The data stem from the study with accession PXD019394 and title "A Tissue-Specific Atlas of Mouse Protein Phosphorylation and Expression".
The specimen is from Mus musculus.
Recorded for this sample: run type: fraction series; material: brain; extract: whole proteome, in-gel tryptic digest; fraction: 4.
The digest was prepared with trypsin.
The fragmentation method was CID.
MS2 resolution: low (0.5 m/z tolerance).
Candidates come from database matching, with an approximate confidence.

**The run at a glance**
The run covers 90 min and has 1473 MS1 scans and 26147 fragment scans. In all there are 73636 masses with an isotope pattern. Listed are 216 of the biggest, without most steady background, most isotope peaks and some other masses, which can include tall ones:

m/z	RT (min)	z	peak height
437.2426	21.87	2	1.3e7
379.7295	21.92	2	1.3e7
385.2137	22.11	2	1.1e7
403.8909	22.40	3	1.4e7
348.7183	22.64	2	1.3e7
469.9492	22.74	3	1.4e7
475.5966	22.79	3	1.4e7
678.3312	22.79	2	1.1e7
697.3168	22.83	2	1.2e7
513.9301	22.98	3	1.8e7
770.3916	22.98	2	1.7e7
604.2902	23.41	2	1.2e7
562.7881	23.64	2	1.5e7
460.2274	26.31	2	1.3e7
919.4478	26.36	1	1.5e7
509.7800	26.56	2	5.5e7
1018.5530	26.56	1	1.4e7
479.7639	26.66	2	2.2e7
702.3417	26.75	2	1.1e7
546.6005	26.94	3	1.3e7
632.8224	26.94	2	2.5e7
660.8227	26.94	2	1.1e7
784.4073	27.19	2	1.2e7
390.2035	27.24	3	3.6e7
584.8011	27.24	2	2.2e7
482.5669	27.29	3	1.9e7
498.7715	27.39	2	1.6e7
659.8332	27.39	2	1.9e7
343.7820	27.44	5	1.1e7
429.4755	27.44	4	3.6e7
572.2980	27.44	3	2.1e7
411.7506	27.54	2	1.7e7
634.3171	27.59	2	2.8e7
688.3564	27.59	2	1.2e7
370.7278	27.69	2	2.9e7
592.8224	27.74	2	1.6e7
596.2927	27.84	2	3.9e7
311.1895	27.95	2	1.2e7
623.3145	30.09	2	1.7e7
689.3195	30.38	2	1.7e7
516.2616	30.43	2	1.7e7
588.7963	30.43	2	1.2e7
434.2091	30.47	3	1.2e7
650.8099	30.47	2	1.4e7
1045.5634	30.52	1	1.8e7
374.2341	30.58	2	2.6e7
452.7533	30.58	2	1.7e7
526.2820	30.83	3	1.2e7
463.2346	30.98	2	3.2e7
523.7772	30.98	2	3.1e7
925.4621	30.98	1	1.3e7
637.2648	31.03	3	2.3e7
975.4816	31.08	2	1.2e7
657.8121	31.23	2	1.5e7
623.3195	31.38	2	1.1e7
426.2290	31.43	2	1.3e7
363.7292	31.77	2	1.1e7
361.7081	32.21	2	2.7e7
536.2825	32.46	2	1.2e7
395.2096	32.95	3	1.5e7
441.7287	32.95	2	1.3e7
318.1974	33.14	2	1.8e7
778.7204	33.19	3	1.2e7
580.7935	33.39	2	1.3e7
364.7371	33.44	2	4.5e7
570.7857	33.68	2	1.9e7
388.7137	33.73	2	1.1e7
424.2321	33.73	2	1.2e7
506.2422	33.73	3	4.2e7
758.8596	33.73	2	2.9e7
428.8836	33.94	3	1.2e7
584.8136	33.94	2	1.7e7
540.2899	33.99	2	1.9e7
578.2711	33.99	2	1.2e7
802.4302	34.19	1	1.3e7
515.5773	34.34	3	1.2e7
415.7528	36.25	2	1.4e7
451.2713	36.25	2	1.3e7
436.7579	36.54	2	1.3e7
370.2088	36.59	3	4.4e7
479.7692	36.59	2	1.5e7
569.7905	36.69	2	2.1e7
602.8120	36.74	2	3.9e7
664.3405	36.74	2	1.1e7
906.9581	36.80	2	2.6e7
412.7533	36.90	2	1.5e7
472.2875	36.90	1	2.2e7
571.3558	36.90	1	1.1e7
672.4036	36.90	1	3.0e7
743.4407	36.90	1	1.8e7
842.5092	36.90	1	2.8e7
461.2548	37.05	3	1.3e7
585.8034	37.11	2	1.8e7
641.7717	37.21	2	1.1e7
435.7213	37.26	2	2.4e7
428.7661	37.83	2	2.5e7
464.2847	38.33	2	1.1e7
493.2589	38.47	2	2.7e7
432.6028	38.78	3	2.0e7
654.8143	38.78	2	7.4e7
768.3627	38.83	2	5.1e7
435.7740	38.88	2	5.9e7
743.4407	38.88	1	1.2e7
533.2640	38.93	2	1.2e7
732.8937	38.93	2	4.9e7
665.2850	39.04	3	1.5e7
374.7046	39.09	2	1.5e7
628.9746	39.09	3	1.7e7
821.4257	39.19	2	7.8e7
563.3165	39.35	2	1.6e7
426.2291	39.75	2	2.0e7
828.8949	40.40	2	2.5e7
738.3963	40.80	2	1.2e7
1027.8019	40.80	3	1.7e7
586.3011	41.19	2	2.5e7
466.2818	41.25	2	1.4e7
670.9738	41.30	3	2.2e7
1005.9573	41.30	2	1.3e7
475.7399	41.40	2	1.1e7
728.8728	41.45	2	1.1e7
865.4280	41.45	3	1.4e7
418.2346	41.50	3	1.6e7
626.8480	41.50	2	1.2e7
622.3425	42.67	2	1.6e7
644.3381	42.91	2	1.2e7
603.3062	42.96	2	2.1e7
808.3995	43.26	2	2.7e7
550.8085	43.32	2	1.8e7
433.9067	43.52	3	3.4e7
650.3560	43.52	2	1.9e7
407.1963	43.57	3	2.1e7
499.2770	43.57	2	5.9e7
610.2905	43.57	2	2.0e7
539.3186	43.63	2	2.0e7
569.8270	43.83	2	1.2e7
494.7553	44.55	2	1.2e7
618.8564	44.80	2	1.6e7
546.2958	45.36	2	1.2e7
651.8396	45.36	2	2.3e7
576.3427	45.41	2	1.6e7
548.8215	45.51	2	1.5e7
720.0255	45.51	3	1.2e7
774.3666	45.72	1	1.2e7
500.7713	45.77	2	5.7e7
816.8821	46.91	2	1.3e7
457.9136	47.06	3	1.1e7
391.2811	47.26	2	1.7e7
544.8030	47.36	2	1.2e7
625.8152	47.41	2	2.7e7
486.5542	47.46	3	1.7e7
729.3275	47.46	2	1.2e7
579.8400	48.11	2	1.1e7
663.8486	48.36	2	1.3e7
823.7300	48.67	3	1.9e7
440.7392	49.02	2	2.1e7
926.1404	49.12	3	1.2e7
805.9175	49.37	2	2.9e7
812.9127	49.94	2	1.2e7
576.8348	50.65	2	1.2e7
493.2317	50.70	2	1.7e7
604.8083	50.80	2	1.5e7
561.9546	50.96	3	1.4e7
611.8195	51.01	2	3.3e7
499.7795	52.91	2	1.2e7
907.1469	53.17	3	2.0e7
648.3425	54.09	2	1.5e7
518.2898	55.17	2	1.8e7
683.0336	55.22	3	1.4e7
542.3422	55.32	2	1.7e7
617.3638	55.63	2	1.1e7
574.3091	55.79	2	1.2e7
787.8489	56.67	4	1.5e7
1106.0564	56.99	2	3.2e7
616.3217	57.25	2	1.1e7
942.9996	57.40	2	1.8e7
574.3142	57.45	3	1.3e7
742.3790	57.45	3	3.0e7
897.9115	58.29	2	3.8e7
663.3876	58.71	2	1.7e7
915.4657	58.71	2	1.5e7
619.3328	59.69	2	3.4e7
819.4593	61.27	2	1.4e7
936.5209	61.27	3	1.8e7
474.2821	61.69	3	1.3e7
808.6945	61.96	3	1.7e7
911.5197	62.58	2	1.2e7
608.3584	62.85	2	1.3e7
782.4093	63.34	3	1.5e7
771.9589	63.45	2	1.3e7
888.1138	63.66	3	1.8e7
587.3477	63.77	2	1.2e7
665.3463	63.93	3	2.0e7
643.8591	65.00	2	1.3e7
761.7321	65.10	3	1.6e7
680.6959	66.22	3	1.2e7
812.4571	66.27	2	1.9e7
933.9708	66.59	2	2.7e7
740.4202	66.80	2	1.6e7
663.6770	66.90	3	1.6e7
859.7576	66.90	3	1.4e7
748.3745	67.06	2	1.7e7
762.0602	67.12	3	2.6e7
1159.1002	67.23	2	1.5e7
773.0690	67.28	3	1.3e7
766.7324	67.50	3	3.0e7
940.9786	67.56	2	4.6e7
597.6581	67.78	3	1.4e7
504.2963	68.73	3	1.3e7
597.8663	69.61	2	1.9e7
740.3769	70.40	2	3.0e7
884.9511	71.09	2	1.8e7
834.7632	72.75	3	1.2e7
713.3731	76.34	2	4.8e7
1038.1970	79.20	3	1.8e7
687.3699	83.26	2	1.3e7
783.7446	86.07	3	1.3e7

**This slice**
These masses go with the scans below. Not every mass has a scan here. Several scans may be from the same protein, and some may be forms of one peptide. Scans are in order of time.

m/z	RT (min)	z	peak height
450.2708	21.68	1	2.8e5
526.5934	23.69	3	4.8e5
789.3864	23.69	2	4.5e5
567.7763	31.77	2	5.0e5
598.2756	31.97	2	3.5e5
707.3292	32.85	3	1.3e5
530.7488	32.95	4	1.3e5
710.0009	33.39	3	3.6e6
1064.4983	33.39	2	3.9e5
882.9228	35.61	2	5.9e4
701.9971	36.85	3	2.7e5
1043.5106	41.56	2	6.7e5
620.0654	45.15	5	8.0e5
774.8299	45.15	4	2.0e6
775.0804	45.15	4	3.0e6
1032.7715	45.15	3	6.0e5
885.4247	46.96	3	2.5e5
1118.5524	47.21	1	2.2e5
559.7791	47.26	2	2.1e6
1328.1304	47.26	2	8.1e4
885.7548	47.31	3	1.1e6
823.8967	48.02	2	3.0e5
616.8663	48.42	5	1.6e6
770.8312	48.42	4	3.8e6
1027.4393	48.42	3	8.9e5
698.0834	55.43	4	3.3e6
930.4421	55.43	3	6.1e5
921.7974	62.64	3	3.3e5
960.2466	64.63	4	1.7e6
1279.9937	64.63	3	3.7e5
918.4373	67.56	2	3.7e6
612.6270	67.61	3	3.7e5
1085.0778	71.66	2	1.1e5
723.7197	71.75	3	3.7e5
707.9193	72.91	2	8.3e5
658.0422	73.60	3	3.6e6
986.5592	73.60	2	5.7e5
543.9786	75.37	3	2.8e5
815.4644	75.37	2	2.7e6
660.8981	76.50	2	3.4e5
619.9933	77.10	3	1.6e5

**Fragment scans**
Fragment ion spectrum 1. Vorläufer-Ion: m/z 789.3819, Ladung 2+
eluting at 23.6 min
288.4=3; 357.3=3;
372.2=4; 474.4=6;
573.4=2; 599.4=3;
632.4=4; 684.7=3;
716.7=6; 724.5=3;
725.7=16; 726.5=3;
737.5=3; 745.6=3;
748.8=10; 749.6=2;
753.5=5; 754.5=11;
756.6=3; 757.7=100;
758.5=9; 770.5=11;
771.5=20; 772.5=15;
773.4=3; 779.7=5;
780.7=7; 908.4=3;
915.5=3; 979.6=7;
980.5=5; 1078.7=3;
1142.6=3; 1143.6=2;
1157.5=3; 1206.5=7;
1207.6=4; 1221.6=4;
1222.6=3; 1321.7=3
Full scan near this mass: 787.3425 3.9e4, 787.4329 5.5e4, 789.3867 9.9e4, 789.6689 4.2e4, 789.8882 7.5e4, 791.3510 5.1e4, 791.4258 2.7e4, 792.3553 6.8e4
Rank 1: KQDGAVAM(+15.99)EM(+15.99)QPLK
Match confidence: 90%
Annotated peaks: 357.3 [y3]; 372.2 [b3]; 599.4 [b6]; 632.4 [y5]; 725.7 [y13²⁺]; 908.4 [y7]; 979.6 [y8]; 980.5 [y8+i]; 1078.7 [y9]; 1206.5 [y11]; 1207.6 [y11+i]; 1221.6 [b11]; 1222.6 [b11+i]; 1321.7 [y12]

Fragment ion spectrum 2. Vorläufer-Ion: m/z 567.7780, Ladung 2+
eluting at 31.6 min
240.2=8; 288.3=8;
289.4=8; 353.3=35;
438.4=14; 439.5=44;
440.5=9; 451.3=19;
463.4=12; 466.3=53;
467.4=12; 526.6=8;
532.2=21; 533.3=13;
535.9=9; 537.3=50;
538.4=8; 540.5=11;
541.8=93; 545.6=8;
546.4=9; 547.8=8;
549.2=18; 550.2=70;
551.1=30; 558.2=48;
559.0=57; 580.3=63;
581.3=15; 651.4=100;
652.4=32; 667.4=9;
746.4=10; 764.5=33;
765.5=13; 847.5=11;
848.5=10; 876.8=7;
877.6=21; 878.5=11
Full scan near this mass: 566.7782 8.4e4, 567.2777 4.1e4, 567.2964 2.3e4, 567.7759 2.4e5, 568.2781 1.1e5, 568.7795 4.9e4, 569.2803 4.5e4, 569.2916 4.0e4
Rank 1: EQLLAEM(+15.99)ER
Match confidence: 99%
Annotated peaks: 240.2 [b2-H2O]; 353.3 [b3-H2O]; 439.5 [y7²⁺]; 451.3 [y3]; 466.3 [b4-H2O]; 537.3 [b5-H2O]; 559.0 [precursor-H2O²⁺]; 580.3 [y4]; 581.3 [y4+i]; 651.4 [y5]; 652.4 [y5+i]; 667.4 [b6-NH3]; 746.4 [y6-H2O]; 764.5 [y6]; 765.5 [y6+i]; 877.6 [y7]; 878.5 [y7+i]

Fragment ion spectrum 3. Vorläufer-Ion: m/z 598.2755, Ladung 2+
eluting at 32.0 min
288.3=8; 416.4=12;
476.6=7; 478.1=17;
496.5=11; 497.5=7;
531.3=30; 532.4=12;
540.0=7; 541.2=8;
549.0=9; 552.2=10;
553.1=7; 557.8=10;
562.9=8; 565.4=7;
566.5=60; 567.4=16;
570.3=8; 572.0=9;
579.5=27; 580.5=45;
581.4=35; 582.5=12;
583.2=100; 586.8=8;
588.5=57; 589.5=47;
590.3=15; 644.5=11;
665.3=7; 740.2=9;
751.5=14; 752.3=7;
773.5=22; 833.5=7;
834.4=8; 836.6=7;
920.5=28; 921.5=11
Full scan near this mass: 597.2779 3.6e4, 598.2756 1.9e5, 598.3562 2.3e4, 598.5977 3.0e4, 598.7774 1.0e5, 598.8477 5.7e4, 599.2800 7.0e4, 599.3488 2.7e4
Rank 1: M(+15.99)QM(+15.99)EIDQLR
Match confidence: 99%
Annotated peaks: 288.3 [y2]; 416.4 [y3]; 531.3 [y4]; 532.4 [y4+i]; 552.2 [b4]; 644.5 [y5]; 665.3 [b5]; 773.5 [y6]; 920.5 [y7]; 921.5 [y7+i]

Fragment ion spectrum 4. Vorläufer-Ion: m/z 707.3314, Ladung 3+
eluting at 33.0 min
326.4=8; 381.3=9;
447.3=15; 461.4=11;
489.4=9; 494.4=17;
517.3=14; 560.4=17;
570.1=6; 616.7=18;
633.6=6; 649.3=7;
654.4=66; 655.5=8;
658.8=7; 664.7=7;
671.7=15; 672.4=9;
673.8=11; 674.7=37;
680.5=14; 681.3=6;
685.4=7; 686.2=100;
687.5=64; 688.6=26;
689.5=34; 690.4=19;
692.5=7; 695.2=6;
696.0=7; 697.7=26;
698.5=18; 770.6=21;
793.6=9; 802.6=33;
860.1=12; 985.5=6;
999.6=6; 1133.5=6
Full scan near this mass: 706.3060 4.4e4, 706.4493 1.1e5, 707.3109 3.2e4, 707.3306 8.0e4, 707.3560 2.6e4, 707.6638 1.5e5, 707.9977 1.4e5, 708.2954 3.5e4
Rank 1: SADKDPM(+15.99)LLSGTHVM(+15.99)EGSGR
Match confidence: 90%
Annotated peaks: 381.3 [b7²⁺]; 494.4 [b9²⁺]; 517.3 [b5]; 616.7 [b12²⁺ or y17³⁺]; 680.5 [y13²⁺]; 685.4 [b13²⁺]; 793.6 [y15-H2O²⁺]; 802.6 [y15²⁺]; 860.1 [y16²⁺]; 1133.5 [y11]

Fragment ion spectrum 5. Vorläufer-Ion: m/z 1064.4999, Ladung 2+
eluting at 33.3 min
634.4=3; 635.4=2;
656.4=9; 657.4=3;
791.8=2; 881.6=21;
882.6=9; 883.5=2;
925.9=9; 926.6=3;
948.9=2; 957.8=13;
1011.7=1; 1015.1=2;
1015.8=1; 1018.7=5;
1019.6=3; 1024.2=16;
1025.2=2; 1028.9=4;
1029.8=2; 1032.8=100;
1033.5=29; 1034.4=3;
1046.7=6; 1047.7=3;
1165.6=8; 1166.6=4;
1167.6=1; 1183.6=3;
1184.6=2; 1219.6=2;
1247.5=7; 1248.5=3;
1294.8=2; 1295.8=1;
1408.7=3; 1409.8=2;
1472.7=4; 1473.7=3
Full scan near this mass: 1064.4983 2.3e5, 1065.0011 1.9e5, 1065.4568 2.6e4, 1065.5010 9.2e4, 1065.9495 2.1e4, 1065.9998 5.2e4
Rank 1: (+42.01)-GDM(+15.99)ANSSIEFHPKPQQQR
Match confidence: 99%
Annotated peaks: 634.4 [b6]; 656.4 [y5]; 657.4 [y5+i]; 881.6 [y7]; 882.6 [y7+i]; 957.8 [y16²⁺]; 1018.7 [y8]; 1019.6 [y8+i]; 1165.6 [y9]; 1166.6 [y9+i]; 1247.5 [b11]; 1248.5 [b11+i]; 1294.8 [y10]; 1295.8 [y10+i]; 1472.7 [b13]; 1473.7 [b13+i]

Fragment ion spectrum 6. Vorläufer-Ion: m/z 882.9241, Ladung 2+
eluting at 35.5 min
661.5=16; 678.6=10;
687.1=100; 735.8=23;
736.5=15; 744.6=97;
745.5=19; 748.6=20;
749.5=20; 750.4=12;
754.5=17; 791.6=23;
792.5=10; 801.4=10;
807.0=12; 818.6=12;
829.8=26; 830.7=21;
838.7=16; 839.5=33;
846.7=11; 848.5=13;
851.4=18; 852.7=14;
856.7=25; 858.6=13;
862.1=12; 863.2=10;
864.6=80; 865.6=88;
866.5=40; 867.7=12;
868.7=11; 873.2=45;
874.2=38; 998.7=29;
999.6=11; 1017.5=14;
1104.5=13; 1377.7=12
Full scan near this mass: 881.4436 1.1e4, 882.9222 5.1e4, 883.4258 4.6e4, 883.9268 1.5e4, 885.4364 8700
Rank 1: YNN(+0.98)GSTELHSSSVGLAK
Match confidence: 85%
Other possibilities: another sequence or form (prob. 15%)
Annotated peaks: 661.5 [y7]; 687.1 [y14²⁺]; 744.6 [y15²⁺]; 748.6 [y8]; 998.7 [y10]; 1017.5 [b9]; 1104.5 [b10]; 1377.7 [b13]

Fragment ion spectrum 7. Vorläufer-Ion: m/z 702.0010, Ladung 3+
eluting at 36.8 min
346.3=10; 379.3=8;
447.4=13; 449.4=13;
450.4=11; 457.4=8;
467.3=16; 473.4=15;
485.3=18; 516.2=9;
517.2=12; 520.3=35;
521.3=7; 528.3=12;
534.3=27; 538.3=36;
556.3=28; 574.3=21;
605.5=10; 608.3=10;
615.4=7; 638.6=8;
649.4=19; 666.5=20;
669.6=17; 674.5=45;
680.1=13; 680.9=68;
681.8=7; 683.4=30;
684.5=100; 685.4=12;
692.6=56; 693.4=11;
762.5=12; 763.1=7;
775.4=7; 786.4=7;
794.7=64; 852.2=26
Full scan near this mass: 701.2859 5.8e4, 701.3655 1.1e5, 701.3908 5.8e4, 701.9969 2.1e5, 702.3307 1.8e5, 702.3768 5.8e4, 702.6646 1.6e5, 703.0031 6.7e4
Rank 1: SADKDPMLLSGTHVM(+15.99)EGSGR
Match confidence: 40%
Other possibilities: SADKDPM(+15.99)LLSGTHVMEGSGR (prob. 20%); another sequence or form (prob. 40%)
Localization is not certain.
Annotated peaks for the leading candidate: 517.2 [b5]; 649.4 [y18³⁺]; 794.7 [y15²⁺]; 852.2 [y16²⁺]

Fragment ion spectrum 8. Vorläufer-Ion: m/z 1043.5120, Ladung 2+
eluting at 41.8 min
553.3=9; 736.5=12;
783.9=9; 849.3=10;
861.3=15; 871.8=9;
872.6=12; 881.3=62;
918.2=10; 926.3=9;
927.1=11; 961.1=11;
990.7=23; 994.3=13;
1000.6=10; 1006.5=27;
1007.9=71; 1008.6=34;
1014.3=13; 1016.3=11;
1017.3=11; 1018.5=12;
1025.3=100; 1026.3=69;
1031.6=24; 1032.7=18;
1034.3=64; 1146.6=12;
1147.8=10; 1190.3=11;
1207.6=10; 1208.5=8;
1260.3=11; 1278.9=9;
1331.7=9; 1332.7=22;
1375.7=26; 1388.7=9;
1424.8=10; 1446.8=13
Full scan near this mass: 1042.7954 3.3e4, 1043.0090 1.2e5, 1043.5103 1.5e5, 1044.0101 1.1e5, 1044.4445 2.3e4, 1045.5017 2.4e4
Rank 1: EATSLHDANDKLENELASK selected as M+1
Match confidence: 90%
Annotated peaks: 736.5 [b7-H2O]; 849.3 [y15²⁺]; 1031.6 [y9]; 1032.7 [y9+i]; 1034.3 [precursor-H2O²⁺]; 1146.6 [y10]; 1331.7 [y12]; 1424.8 [b13]; 1446.8 [y13]

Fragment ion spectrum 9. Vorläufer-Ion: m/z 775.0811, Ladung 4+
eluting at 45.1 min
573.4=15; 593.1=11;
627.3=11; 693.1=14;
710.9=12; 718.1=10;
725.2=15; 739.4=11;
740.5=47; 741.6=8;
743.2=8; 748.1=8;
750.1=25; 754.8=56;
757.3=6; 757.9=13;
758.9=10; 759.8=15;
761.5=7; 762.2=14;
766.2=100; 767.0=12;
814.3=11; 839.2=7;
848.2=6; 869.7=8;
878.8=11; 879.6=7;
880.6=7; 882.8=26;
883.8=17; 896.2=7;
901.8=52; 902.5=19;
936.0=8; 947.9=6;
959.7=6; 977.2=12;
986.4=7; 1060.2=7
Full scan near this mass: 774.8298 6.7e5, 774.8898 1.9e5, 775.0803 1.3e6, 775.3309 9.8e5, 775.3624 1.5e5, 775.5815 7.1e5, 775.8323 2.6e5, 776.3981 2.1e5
Rank 1: EAGHGPGKDEM(+15.99)TDEELAEGEEEIDHAER selected as M+1
Match confidence: 40%
Other possibilities: another sequence or form (prob. 60%)
Annotated peaks: 593.1 [y10²⁺]; 627.3 [y5]; 693.1 [y12²⁺]; 740.5 [y6]; 741.6 [y6+i]; 814.3 [y14²⁺]; 869.7 [y7 or y15-H2O²⁺]; 878.8 [y15²⁺]; 882.8 [y23³⁺]; 901.8 [y24³⁺]; 936.0 [y16²⁺]; 986.4 [y17²⁺]; 1060.2 [y18²⁺]

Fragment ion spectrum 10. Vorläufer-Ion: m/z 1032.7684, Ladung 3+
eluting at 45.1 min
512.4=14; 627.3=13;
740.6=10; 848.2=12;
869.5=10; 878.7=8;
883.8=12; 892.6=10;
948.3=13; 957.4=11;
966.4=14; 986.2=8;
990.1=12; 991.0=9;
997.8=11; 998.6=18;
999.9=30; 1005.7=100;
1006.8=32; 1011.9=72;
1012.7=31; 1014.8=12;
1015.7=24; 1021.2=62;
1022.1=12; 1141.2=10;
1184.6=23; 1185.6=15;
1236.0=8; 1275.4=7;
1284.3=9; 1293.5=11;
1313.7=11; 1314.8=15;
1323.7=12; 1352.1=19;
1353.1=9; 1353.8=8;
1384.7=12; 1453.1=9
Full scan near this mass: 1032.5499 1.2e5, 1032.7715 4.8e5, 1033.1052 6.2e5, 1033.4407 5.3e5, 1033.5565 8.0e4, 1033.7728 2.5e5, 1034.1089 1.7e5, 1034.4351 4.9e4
Rank 1: EAGHGPGKDEM(+15.99)TDEELAEGEEEIDHAER
Match confidence: 90%
Annotated peaks: 512.4 [y4]; 627.3 [y5]; 740.6 [y6]; 869.5 [y7]; 878.7 [y15²⁺]; 892.6 [b17²⁺]; 957.4 [b18²⁺]; 966.4 [y26³⁺]; 990.1 [y27³⁺]; 998.6 [y8]; 1184.6 [y10]; 1185.6 [y10+i]; 1236.0 [b23²⁺]; 1284.3 [b24-H2O²⁺]; 1293.5 [b24²⁺]; 1313.7 [y11]; 1352.1 [y24²⁺]; 1384.7 [y12]

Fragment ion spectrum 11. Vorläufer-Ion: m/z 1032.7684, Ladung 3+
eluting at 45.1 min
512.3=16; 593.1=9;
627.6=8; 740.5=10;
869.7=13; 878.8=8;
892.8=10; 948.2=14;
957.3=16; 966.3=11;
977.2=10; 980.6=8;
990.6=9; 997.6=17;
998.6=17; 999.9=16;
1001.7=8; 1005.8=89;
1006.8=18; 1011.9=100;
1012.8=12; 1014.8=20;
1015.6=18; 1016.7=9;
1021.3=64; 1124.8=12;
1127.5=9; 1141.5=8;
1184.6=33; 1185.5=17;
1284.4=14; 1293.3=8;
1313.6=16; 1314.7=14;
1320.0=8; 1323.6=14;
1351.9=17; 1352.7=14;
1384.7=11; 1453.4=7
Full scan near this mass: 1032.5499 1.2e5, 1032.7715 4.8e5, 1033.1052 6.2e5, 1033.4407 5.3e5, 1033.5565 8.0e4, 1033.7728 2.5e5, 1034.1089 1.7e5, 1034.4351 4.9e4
The same precursor as scan 10 and at about the same time. The peaks in common include scan 10's y6, y8, y10, y11, y12, y15²⁺, y24²⁺ and y26³⁺.
Rank 1: EAGHGPGKDEM(+15.99)TDEELAEGEEEIDHAER
Match confidence: 90%
Annotated peaks: 512.3 [y4]; 593.1 [y10²⁺]; 740.5 [y6]; 878.8 [y15²⁺]; 892.8 [b17²⁺]; 957.3 [b18²⁺]; 966.3 [y26³⁺]; 980.6 [y8-H2O]; 998.6 [y8]; 1124.8 [y19²⁺]; 1127.5 [y9]; 1184.6 [y10]; 1185.5 [y10+i]; 1293.3 [b24²⁺]; 1313.6 [y11]; 1314.7 [y11+i]; 1323.6 [b13-H2O or y23²⁺]; 1351.9 [y24²⁺]; 1384.7 [y12]

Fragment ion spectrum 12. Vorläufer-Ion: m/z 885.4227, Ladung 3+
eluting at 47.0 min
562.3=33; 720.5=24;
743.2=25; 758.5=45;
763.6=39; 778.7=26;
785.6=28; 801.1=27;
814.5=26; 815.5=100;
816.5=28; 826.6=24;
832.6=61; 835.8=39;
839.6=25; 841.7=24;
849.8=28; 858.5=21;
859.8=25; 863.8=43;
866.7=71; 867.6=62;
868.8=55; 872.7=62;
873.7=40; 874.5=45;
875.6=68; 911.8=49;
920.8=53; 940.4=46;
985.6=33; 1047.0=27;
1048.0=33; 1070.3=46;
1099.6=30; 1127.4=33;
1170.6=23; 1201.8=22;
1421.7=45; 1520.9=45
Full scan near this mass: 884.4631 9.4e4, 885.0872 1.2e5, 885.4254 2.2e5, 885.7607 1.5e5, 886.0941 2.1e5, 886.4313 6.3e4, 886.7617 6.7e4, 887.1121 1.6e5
Rank 1: SGLEEPGKDGDGQTLANGLGPVGESNR
Match confidence: 90%
Annotated peaks: 562.3 [y5]; 743.2 [b15²⁺]; 758.5 [y7]; 778.7 [b16²⁺]; 785.6 [y16²⁺]; 815.5 [y8]; 816.5 [y8+i]; 826.6 [b17-H2O²⁺]; 835.8 [b17²⁺]; 863.8 [b18²⁺]; 920.8 [b19²⁺]; 985.6 [y10]; 1047.0 [b22²⁺]; 1070.3 [y22²⁺]; 1099.6 [y11]; 1170.6 [y12]

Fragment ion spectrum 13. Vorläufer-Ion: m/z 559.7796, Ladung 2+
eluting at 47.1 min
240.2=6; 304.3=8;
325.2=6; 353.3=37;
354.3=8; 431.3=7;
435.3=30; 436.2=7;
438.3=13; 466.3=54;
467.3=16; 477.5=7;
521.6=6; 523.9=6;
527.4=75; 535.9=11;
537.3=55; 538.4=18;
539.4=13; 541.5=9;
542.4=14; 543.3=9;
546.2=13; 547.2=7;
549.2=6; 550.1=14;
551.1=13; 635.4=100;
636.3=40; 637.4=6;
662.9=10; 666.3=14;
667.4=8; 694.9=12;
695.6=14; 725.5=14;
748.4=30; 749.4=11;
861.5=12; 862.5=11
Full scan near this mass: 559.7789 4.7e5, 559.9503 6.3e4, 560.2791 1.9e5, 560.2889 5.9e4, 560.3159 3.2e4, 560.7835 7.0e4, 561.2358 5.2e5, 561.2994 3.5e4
Against scan 2, the neutral mass is about 16.00 Da lighter. Shifted by that mass, divided by the ion's charge: that scan's y3 to 435.3, y5 to 635.4, y6 to 748.4, y7 to 861.5, y7²⁺ to 431.3.
Rank 1: EQLLAEMER
Match confidence: 99%
Annotated peaks: 240.2 [b2-H2O]; 304.3 [y2]; 353.3 [b3-H2O]; 431.3 [y7²⁺]; 435.3 [y3]; 436.2 [y3+i]; 466.3 [b4-H2O]; 537.3 [b5-H2O]; 546.2 [y4-H2O]; 635.4 [y5]; 636.3 [y5+i]; 666.3 [b6-H2O]; 748.4 [y6]; 749.4 [y6+i]; 861.5 [y7]

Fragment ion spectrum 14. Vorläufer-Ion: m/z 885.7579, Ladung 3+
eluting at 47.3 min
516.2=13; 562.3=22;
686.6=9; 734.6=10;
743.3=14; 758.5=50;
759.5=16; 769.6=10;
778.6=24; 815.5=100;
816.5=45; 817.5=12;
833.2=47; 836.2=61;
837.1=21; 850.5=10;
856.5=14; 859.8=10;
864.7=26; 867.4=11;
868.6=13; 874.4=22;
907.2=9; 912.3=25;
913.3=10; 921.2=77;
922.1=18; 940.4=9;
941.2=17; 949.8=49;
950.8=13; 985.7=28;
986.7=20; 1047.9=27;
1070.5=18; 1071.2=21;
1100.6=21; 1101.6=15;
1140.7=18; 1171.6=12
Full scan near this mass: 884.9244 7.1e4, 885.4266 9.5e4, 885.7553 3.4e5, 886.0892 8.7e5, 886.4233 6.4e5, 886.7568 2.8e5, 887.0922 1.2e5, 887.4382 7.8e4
Compared with scan 12, this peptide measures about 1.01 Da heavier. Recurring here: that scan's b16²⁺, b17²⁺, b19²⁺, y5, y7, y8 and y22²⁺.
Rank 1: SGLEEPGKDGDGQTLAN(+0.98)GLGPVGESNR
Match confidence: 85%
Other possibilities: another sequence or form (prob. 15%)
Annotated peaks: 516.2 [b5]; 562.3 [y5]; 686.6 [b14²⁺]; 758.5 [y7]; 759.5 [y7+i]; 769.6 [b16-H2O²⁺]; 778.6 [b16²⁺]; 815.5 [y8]; 816.5 [y8+i]; 836.2 [b17²⁺]; 864.7 [b18²⁺]; 921.2 [b19²⁺]; 949.8 [b20²⁺]; 1047.9 [b22²⁺]; 1070.5 [y22²⁺]; 1100.6 [y11]; 1101.6 [y11+i]; 1140.7 [b24²⁺]; 1171.6 [y12]

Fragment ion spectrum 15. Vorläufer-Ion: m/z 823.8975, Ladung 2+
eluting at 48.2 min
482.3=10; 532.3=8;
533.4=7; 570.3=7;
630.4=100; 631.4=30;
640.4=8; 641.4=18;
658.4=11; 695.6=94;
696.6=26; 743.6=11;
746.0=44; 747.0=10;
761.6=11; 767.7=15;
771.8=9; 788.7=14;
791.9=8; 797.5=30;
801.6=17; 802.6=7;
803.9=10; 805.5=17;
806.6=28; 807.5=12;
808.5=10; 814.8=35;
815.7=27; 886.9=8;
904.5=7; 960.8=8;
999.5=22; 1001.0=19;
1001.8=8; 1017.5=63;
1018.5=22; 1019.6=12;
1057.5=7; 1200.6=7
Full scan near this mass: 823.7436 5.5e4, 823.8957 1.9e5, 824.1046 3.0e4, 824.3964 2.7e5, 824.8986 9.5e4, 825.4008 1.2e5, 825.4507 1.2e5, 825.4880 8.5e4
Rank 1: GVTPDSAEM(+15.99)LPPNFR
Match confidence: 90%
Annotated peaks: 630.4 [y5]; 631.4 [y5+i]; 695.6 [y12²⁺]; 743.6 [y6]; 746.0 [y13²⁺]; 814.8 [precursor-H2O²⁺]; 904.5 [b9]; 999.5 [b10-H2O]; 1017.5 [b10]; 1018.5 [b10+i]

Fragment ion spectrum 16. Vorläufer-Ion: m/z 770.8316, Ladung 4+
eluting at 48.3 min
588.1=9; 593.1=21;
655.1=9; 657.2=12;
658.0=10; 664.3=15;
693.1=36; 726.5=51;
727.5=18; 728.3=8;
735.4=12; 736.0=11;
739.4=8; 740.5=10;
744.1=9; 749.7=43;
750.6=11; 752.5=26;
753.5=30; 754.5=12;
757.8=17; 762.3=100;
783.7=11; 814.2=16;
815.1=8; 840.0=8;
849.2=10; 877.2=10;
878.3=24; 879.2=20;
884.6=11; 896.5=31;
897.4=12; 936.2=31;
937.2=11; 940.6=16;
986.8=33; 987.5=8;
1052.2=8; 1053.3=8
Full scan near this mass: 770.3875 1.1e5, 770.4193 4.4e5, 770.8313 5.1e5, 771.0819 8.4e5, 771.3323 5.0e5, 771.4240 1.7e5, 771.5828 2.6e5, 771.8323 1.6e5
Compared with scan 10, this peptide measures about 15.99 Da lighter. Shared peaks include scan 10's y6 and y15²⁺. Moved by the same mass, divided by the ion's charge: scan 10's b17²⁺ to 884.6.
Rank 1: EAGHGPGKDEMTDEELAEGEEEIDHAER
Match confidence: 90%
Annotated peaks: 693.1 [y12²⁺]; 740.5 [y6]; 814.2 [y14²⁺]; 840.0 [b16-H2O²⁺]; 849.2 [b16²⁺ or b9]; 878.3 [y15²⁺]; 884.6 [b17²⁺]; 896.5 [y24³⁺]; 936.2 [y16²⁺]; 986.8 [y17²⁺]; 1052.2 [y18²⁺]

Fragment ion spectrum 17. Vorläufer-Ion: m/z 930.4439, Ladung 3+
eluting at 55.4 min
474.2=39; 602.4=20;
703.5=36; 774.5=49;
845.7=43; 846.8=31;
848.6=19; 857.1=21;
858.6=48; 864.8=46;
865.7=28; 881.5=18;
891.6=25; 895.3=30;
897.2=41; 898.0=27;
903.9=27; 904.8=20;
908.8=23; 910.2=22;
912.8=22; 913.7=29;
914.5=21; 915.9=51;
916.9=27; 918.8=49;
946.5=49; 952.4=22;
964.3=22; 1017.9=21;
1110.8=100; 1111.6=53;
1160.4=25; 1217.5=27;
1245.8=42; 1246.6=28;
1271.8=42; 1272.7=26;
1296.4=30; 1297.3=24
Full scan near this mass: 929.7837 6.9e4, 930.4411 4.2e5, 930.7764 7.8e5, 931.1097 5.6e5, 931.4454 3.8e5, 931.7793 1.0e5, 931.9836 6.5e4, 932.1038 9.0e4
Rank 1: TPTGNVWMTHEEMESLTAATKPETK
Match confidence: 99%
Annotated peaks: 474.2 [y4]; 602.4 [y5]; 703.5 [y6]; 774.5 [y7]; 845.7 [y8]; 857.1 [b15-H2O²⁺]; 864.8 [y23³⁺]; 897.2 [y24³⁺]; 913.7 [b16-H2O²⁺]; 946.5 [y9]; 952.4 [y17²⁺]; 964.3 [b17-H2O²⁺]; 1017.9 [y18²⁺]; 1110.8 [y19²⁺]; 1160.4 [y20²⁺]; 1217.5 [y21²⁺]; 1245.8 [y22²⁺]; 1271.8 [b23²⁺]; 1296.4 [y23²⁺]

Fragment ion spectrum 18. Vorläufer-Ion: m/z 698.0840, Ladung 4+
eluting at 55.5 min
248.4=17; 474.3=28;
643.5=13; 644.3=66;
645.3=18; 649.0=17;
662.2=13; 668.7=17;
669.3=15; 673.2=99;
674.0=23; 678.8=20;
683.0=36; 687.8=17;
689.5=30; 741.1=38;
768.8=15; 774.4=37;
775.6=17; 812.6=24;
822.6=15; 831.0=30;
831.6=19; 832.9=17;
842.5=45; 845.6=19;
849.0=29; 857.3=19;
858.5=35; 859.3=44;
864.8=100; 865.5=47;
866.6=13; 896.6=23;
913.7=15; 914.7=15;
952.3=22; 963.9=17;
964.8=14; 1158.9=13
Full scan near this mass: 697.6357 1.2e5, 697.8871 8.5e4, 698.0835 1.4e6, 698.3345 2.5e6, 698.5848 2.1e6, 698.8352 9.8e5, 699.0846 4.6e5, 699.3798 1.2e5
Same neutral mass as scan 17, in a different charge state and at about the same time. Recurring here: that scan's y4, y7, y8, y17²⁺ and y23³⁺.
Rank 1: TPTGNVWMTHEEMESLTAATKPETK
Match confidence: 99%
Annotated peaks: 248.4 [y2]; 474.3 [y4]; 678.8 [y18³⁺]; 741.1 [y19³⁺]; 768.8 [y14²⁺]; 774.4 [y7]; 775.6 [y7+i]; 822.6 [b14²⁺]; 831.0 [y22³⁺]; 832.9 [y15²⁺]; 845.6 [y8]; 864.8 [y23³⁺]; 913.7 [b16-H2O²⁺]; 952.3 [y17²⁺]; 963.9 [b17-H2O²⁺]; 1158.9 [b21²⁺]

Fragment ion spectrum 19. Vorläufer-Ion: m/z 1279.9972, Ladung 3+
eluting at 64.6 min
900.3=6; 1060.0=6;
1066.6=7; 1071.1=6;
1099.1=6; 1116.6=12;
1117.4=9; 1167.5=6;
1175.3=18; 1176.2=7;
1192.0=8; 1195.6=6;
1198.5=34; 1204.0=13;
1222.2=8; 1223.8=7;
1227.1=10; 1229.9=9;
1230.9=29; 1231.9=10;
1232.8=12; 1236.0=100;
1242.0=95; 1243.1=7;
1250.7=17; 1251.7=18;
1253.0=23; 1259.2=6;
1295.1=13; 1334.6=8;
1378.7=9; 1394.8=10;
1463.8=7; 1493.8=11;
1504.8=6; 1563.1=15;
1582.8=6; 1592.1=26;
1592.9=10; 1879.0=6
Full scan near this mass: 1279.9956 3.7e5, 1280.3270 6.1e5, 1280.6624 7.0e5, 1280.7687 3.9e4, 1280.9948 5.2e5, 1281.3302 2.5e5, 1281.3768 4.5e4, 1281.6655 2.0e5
Rank 1: SSVLSQLHDVTNLSTPTHVTLSAAKPPSAAGNPGGESIP
Match confidence: 90%
Annotated peaks: 1060.0 [b20²⁺]; 1066.6 [b10]; 1071.1 [y23-H2O²⁺]; 1116.6 [b21²⁺ or y34-H2O³⁺]; 1167.5 [b11]; 1175.3 [b36³⁺]; 1204.0 [b37³⁺]; 1230.9 [b24²⁺]; 1242.0 [b38³⁺]; 1250.7 [y14]; 1295.1 [b25²⁺]; 1334.6 [b26-H2O²⁺ or b26-NH3²⁺]; 1378.7 [y15]; 1394.8 [b13]; 1463.8 [b14-H2O]; 1493.8 [y31²⁺]; 1582.8 [b15]; 1592.1 [b32²⁺]

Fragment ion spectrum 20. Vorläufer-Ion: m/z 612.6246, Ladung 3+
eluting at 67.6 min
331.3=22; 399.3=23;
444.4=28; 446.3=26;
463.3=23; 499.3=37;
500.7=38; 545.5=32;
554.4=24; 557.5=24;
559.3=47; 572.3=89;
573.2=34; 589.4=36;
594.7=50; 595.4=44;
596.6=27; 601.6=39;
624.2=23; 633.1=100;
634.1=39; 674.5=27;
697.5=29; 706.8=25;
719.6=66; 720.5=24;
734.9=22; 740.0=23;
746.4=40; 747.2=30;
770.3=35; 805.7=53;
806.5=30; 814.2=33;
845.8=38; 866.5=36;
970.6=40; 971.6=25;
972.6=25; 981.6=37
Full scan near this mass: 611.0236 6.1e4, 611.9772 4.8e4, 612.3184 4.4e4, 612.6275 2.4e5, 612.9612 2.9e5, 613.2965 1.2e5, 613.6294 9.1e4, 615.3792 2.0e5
Rank 1: C(+57.02)GIIQPGEDFLC(+57.02)LEGK
Match confidence: 90%
Annotated peaks: 331.3 [b3]; 444.4 [b4]; 446.3 [y4]; 554.4 [b5-H2O]; 559.3 [b10²⁺]; 572.3 [b5]; 573.2 [b5+i]; 633.1 [y11²⁺]; 719.6 [y6]; 720.5 [y6+i]; 845.8 [b15²⁺]; 866.5 [y7]; 970.6 [b9]; 971.6 [b9+i]; 981.6 [y8]

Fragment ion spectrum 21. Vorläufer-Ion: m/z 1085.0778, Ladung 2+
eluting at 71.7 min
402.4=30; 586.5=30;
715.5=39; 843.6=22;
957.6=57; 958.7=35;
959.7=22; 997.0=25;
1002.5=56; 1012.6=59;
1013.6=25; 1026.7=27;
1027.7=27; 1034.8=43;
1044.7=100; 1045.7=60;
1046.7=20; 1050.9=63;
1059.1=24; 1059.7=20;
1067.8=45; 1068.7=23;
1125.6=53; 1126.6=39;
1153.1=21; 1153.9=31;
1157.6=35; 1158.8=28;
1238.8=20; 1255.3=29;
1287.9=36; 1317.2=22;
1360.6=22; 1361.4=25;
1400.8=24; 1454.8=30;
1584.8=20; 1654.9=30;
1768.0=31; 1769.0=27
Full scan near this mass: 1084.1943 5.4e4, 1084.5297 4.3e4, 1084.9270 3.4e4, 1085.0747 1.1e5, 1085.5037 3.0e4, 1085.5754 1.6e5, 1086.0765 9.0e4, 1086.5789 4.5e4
Rank 1: VAVLEEELELSNQEALNLR
Match confidence: 90%
Annotated peaks: 402.4 [y3]; 586.5 [y5]; 715.5 [y6]; 843.6 [y7]; 957.6 [y8]; 958.7 [y8+i]; 1012.6 [b9]; 1013.6 [b9+i]; 1026.7 [y9-H2O or y18-H2O²⁺]; 1027.7 [y9-NH3]; 1044.7 [y9]; 1045.7 [y9+i]; 1125.6 [b10]; 1126.6 [b10+i]; 1157.6 [y10]; 1158.8 [y10+i]; 1454.8 [b13]; 1654.9 [b15]; 1768.0 [b16]

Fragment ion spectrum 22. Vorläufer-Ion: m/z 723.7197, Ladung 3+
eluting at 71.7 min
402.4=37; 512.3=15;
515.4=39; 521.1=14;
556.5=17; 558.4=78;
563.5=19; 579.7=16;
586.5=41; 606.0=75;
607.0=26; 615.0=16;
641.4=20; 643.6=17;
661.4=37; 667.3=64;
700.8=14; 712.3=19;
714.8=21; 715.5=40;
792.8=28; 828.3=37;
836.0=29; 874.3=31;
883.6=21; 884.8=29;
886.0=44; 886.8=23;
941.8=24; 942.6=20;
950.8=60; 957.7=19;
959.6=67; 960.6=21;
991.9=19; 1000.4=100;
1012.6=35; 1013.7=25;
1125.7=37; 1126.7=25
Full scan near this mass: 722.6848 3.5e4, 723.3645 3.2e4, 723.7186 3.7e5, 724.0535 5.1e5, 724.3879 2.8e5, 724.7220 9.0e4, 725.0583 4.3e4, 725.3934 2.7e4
Same neutral mass as scan 21, in a different charge state and at about the same time. Shared peaks include that scan's b9, b10, y3, y5 and y6.
Rank 1: VAVLEEELELSNQEALNLR
Match confidence: 99%
Annotated peaks: 402.4 [y3]; 512.3 [b5]; 515.4 [y4]; 563.5 [b10²⁺]; 579.7 [y10²⁺]; 586.5 [y5]; 641.4 [b6]; 700.8 [y12²⁺]; 715.5 [y6]; 792.8 [b14²⁺]; 828.3 [b15²⁺]; 883.6 [b8]; 884.8 [b16²⁺]; 941.8 [b17²⁺ or y16-H2O²⁺]; 950.8 [y16²⁺]; 1000.4 [y17²⁺]; 1012.6 [b9]; 1013.7 [b9+i]; 1125.7 [b10]; 1126.7 [b10+i]

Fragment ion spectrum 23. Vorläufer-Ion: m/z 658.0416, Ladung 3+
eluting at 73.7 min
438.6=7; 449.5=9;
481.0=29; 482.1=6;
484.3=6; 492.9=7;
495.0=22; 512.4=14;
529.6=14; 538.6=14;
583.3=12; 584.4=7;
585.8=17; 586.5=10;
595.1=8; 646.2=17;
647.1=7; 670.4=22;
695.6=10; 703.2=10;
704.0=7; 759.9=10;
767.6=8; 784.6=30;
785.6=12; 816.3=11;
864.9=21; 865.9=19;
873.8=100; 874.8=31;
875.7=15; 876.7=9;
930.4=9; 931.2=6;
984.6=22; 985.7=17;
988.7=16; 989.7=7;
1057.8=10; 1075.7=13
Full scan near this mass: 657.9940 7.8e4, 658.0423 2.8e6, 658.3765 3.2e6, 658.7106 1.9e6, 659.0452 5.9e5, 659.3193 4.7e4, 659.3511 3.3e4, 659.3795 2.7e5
Rank 1: ILDLLVHAISINSAYTTK
Match confidence: 99%
Annotated peaks: 438.6 [b8²⁺]; 449.5 [y8²⁺]; 492.9 [y9²⁺]; 495.0 [b9²⁺]; 512.4 [y4]; 529.6 [b10-H2O²⁺]; 538.6 [b10²⁺]; 583.3 [y5]; 595.1 [b11²⁺]; 670.4 [y6]; 695.6 [b13²⁺]; 703.2 [y13²⁺]; 784.6 [y7]; 785.6 [y7+i]; 816.3 [y15²⁺]; 873.8 [y16²⁺]; 930.4 [y17²⁺]; 984.6 [y9]; 985.7 [y9+i]; 988.7 [b9]; 989.7 [b9+i]; 1057.8 [b10-H2O]; 1075.7 [b10]

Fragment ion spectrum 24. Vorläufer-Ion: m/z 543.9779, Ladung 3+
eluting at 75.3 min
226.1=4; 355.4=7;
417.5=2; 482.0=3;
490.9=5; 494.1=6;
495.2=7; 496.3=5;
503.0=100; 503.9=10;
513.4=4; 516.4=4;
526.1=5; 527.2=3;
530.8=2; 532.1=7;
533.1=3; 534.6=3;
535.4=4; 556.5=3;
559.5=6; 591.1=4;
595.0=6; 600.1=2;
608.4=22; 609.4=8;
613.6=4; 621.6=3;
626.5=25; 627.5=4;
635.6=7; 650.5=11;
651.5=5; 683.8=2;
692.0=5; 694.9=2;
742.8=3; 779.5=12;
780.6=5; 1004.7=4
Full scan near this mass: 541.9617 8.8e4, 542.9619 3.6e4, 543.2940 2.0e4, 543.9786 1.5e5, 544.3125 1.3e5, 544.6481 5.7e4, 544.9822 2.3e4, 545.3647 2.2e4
Rank 1: QLSIALPQEFAALTK
Match confidence: 99%
Annotated peaks: 490.9 [b9²⁺]; 503.0 [y9²⁺]; 513.4 [b5]; 559.5 [y10²⁺]; 595.0 [y11²⁺]; 600.1 [b11²⁺]; 608.4 [b6-H2O]; 626.5 [b6]; 627.5 [b6+i]; 650.5 [y6]; 692.0 [b13²⁺]; 694.9 [y13²⁺]; 779.5 [y7]; 780.6 [y7+i]; 1004.7 [y9]

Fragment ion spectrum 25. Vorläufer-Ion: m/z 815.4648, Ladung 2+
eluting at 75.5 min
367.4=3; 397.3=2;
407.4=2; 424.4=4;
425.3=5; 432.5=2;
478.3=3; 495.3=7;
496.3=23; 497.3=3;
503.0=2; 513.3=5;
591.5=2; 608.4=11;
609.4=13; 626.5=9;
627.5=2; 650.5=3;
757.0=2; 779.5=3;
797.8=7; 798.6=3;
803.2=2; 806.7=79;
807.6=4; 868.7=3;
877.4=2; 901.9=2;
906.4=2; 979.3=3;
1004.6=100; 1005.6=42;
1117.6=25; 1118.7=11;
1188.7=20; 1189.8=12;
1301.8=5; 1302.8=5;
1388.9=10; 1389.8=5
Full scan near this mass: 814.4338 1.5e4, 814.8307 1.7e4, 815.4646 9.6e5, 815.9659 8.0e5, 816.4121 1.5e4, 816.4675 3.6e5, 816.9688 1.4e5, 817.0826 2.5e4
Same neutral mass as scan 24, at another charge and at about the same time. Shared peaks include scan 24's b5, b6, y6, y7 and y9.
Rank 1: QLSIALPQEFAALTK
Match confidence: 99%
Annotated peaks: 424.4 [b4-H2O]; 425.3 [b4-NH3]; 432.5 [y4]; 495.3 [b5-H2O]; 496.3 [b5-NH3]; 497.3 [b5-NH3+i]; 513.3 [b5]; 608.4 [b6-H2O]; 609.4 [b6-NH3]; 626.5 [b6]; 627.5 [b6+i]; 650.5 [y6]; 779.5 [y7]; 806.7 [precursor-H2O²⁺]; 1004.6 [y9]; 1005.6 [y9+i]; 1117.6 [y10]; 1118.7 [y10+i]; 1188.7 [y11]; 1189.8 [y11+i]; 1301.8 [y12]; 1302.8 [y12+i]; 1388.9 [y13]; 1389.8 [y13+i]

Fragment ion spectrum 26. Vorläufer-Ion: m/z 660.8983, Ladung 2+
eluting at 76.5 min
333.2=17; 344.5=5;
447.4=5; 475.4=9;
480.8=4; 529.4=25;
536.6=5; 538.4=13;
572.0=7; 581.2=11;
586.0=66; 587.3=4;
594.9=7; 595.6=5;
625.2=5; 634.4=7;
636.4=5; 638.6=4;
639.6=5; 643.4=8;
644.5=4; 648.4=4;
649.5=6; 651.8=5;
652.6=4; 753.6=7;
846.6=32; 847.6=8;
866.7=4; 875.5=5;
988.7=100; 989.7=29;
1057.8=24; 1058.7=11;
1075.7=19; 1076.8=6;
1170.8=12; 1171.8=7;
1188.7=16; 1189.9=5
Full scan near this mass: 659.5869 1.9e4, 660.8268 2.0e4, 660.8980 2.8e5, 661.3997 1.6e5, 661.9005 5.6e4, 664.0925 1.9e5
Relative to scan 23, the neutral mass is about 651.32 Da lighter. Recurring here: scan 23's b9, b10 and b10²⁺. Moved by the same mass: scan 23's y9 to 333.2 (y3 here).
Rank 1: ILDLLVHAISIN
Match confidence: 99%
Annotated peaks: 333.2 [y3]; 529.4 [b10-H2O²⁺]; 538.4 [b10²⁺]; 586.0 [b11-H2O²⁺]; 636.4 [y6-H2O]; 649.5 [b6-H2O]; 753.6 [y7]; 875.5 [b8]; 988.7 [b9]; 989.7 [b9+i]; 1057.8 [b10-H2O]; 1058.7 [b10-H2O+i]; 1075.7 [b10]; 1076.8 [b10+i]; 1170.8 [b11-H2O]; 1171.8 [b11-H2O+i]; 1188.7 [b11]

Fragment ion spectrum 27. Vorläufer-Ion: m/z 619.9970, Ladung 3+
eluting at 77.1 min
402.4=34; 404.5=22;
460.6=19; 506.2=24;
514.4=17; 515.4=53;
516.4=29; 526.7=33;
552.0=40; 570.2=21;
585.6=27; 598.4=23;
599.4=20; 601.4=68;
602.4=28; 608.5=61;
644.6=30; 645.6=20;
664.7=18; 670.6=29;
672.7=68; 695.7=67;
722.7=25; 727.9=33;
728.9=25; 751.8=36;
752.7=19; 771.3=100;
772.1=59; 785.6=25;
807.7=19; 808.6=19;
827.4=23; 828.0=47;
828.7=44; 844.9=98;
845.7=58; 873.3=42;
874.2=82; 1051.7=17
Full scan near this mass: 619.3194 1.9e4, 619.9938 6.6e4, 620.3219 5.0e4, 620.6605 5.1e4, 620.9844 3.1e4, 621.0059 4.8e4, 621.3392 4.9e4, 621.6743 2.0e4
Rank 1: IGWIIHAMEYELQVR
Match confidence: 99%
Annotated peaks: 402.4 [y3]; 404.5 [y6²⁺]; 515.4 [y4]; 526.7 [b9²⁺]; 570.2 [y9²⁺]; 644.6 [y5]; 672.7 [b11²⁺]; 751.8 [y12²⁺]; 807.7 [y6]; 844.9 [y13²⁺]; 873.3 [y14²⁺]; 1051.7 [b9]

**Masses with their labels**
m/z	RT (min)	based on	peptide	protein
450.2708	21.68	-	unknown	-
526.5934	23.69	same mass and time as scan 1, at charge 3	KQDGAVAM(+15.99)EM(+15.99)QPLK	Atp2b3
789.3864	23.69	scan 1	KQDGAVAM(+15.99)EM(+15.99)QPLK	Atp2b3
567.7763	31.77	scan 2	EQLLAEM(+15.99)ER	Ppfia3
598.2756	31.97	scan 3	M(+15.99)QM(+15.99)EIDQLR	Ppfia3
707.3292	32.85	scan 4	SADKDPM(+15.99)LLSGTHVM(+15.99)EGSGR	Atp2b3
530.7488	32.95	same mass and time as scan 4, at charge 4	SADKDPM(+15.99)LLSGTHVM(+15.99)EGSGR	Atp2b3
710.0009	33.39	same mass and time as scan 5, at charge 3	(+42.01)-GDM(+15.99)ANSSIEFHPKPQQQR	Atp2b3
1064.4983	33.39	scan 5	(+42.01)-GDM(+15.99)ANSSIEFHPKPQQQR	Atp2b3
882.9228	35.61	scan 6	YNN(+0.98)GSTELHSSSVGLAK	Phkb
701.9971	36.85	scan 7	SADKDPMLLSGTHVM(+15.99)EGSGR (only a guess)	Atp2b3, if the peptide is right
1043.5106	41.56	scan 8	EATSLHDANDKLENELASK selected as M+1	Ppfia3
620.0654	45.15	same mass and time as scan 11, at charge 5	EAGHGPGKDEM(+15.99)TDEELAEGEEEIDHAER	Atp2b3
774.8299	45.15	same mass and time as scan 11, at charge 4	EAGHGPGKDEM(+15.99)TDEELAEGEEEIDHAER	Atp2b3
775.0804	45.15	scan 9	EAGHGPGKDEM(+15.99)TDEELAEGEEEIDHAER selected as M+1 (only a guess)	Atp2b3, if the peptide is right
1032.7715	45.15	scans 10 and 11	EAGHGPGKDEM(+15.99)TDEELAEGEEEIDHAER	Atp2b3
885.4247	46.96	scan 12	SGLEEPGKDGDGQTLANGLGPVGESNR	Ppfia3
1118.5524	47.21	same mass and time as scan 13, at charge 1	EQLLAEMER	Ppfia3
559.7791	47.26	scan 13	EQLLAEMER	Ppfia3
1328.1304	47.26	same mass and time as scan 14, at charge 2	SGLEEPGKDGDGQTLAN(+0.98)GLGPVGESNR	Ppfia3
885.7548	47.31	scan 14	SGLEEPGKDGDGQTLAN(+0.98)GLGPVGESNR	Ppfia3
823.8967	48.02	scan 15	GVTPDSAEM(+15.99)LPPNFR	Ppfia3
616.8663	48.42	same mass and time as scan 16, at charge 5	EAGHGPGKDEMTDEELAEGEEEIDHAER	Atp2b3
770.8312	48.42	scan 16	EAGHGPGKDEMTDEELAEGEEEIDHAER	Atp2b3
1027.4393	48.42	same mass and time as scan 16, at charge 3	EAGHGPGKDEMTDEELAEGEEEIDHAER	Atp2b3
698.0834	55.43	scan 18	TPTGNVWMTHEEMESLTAATKPETK	Ppfia3
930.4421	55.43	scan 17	TPTGNVWMTHEEMESLTAATKPETK	Ppfia3
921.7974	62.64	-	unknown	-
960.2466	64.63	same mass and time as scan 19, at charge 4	SSVLSQLHDVTNLSTPTHVTLSAAKPPSAAGNPGGESIP	Atp2b3
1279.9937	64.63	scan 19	SSVLSQLHDVTNLSTPTHVTLSAAKPPSAAGNPGGESIP	Atp2b3
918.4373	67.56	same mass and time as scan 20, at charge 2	C(+57.02)GIIQPGEDFLC(+57.02)LEGK	Atp2b3
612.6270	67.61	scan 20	C(+57.02)GIIQPGEDFLC(+57.02)LEGK	Atp2b3
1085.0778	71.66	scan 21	VAVLEEELELSNQEALNLR	Ppfia3
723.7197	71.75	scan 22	VAVLEEELELSNQEALNLR	Ppfia3
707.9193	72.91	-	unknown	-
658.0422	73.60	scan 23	ILDLLVHAISINSAYTTK	Atp2b3
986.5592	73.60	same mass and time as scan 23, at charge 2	ILDLLVHAISINSAYTTK	Atp2b3
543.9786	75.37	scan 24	QLSIALPQEFAALTK	Ppfia3
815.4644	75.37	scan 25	QLSIALPQEFAALTK	Ppfia3
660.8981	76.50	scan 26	ILDLLVHAISIN	Atp2b3
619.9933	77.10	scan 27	IGWIIHAMEYELQVR	Phkb

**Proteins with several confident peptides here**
- Scans 1, 4, 5, 10, 11, 16, 19, 20, 23 and 26: 8 peptides of Calcium-transporting ATPase (Atp2b3, A2ALL9). These scans cover residues 2-19, 254-273, 322-335, 508-525, 719-734, 1068-1095 and 1135-1173 of its 1173 residues. Scans 7 and 9 may belong here too.
- Scans 2, 3, 8, 12, 13, 14, 15, 17, 18, 21, 22, 24 and 25: 8 peptides of Liprin-alpha-3 (Ppfia3, P60469). These scans cover residues 73-87, 181-199, 207-233, 318-336, 481-498, 915-939 and 1141-1155 of its 1194 residues.
- Scans 6 and 27: 2 peptides of Phosphorylase b kinase regulatory subunit beta (Phkb, Q7TSH2). These scans cover residues 219-235 and 868-882 of its 1085 residues.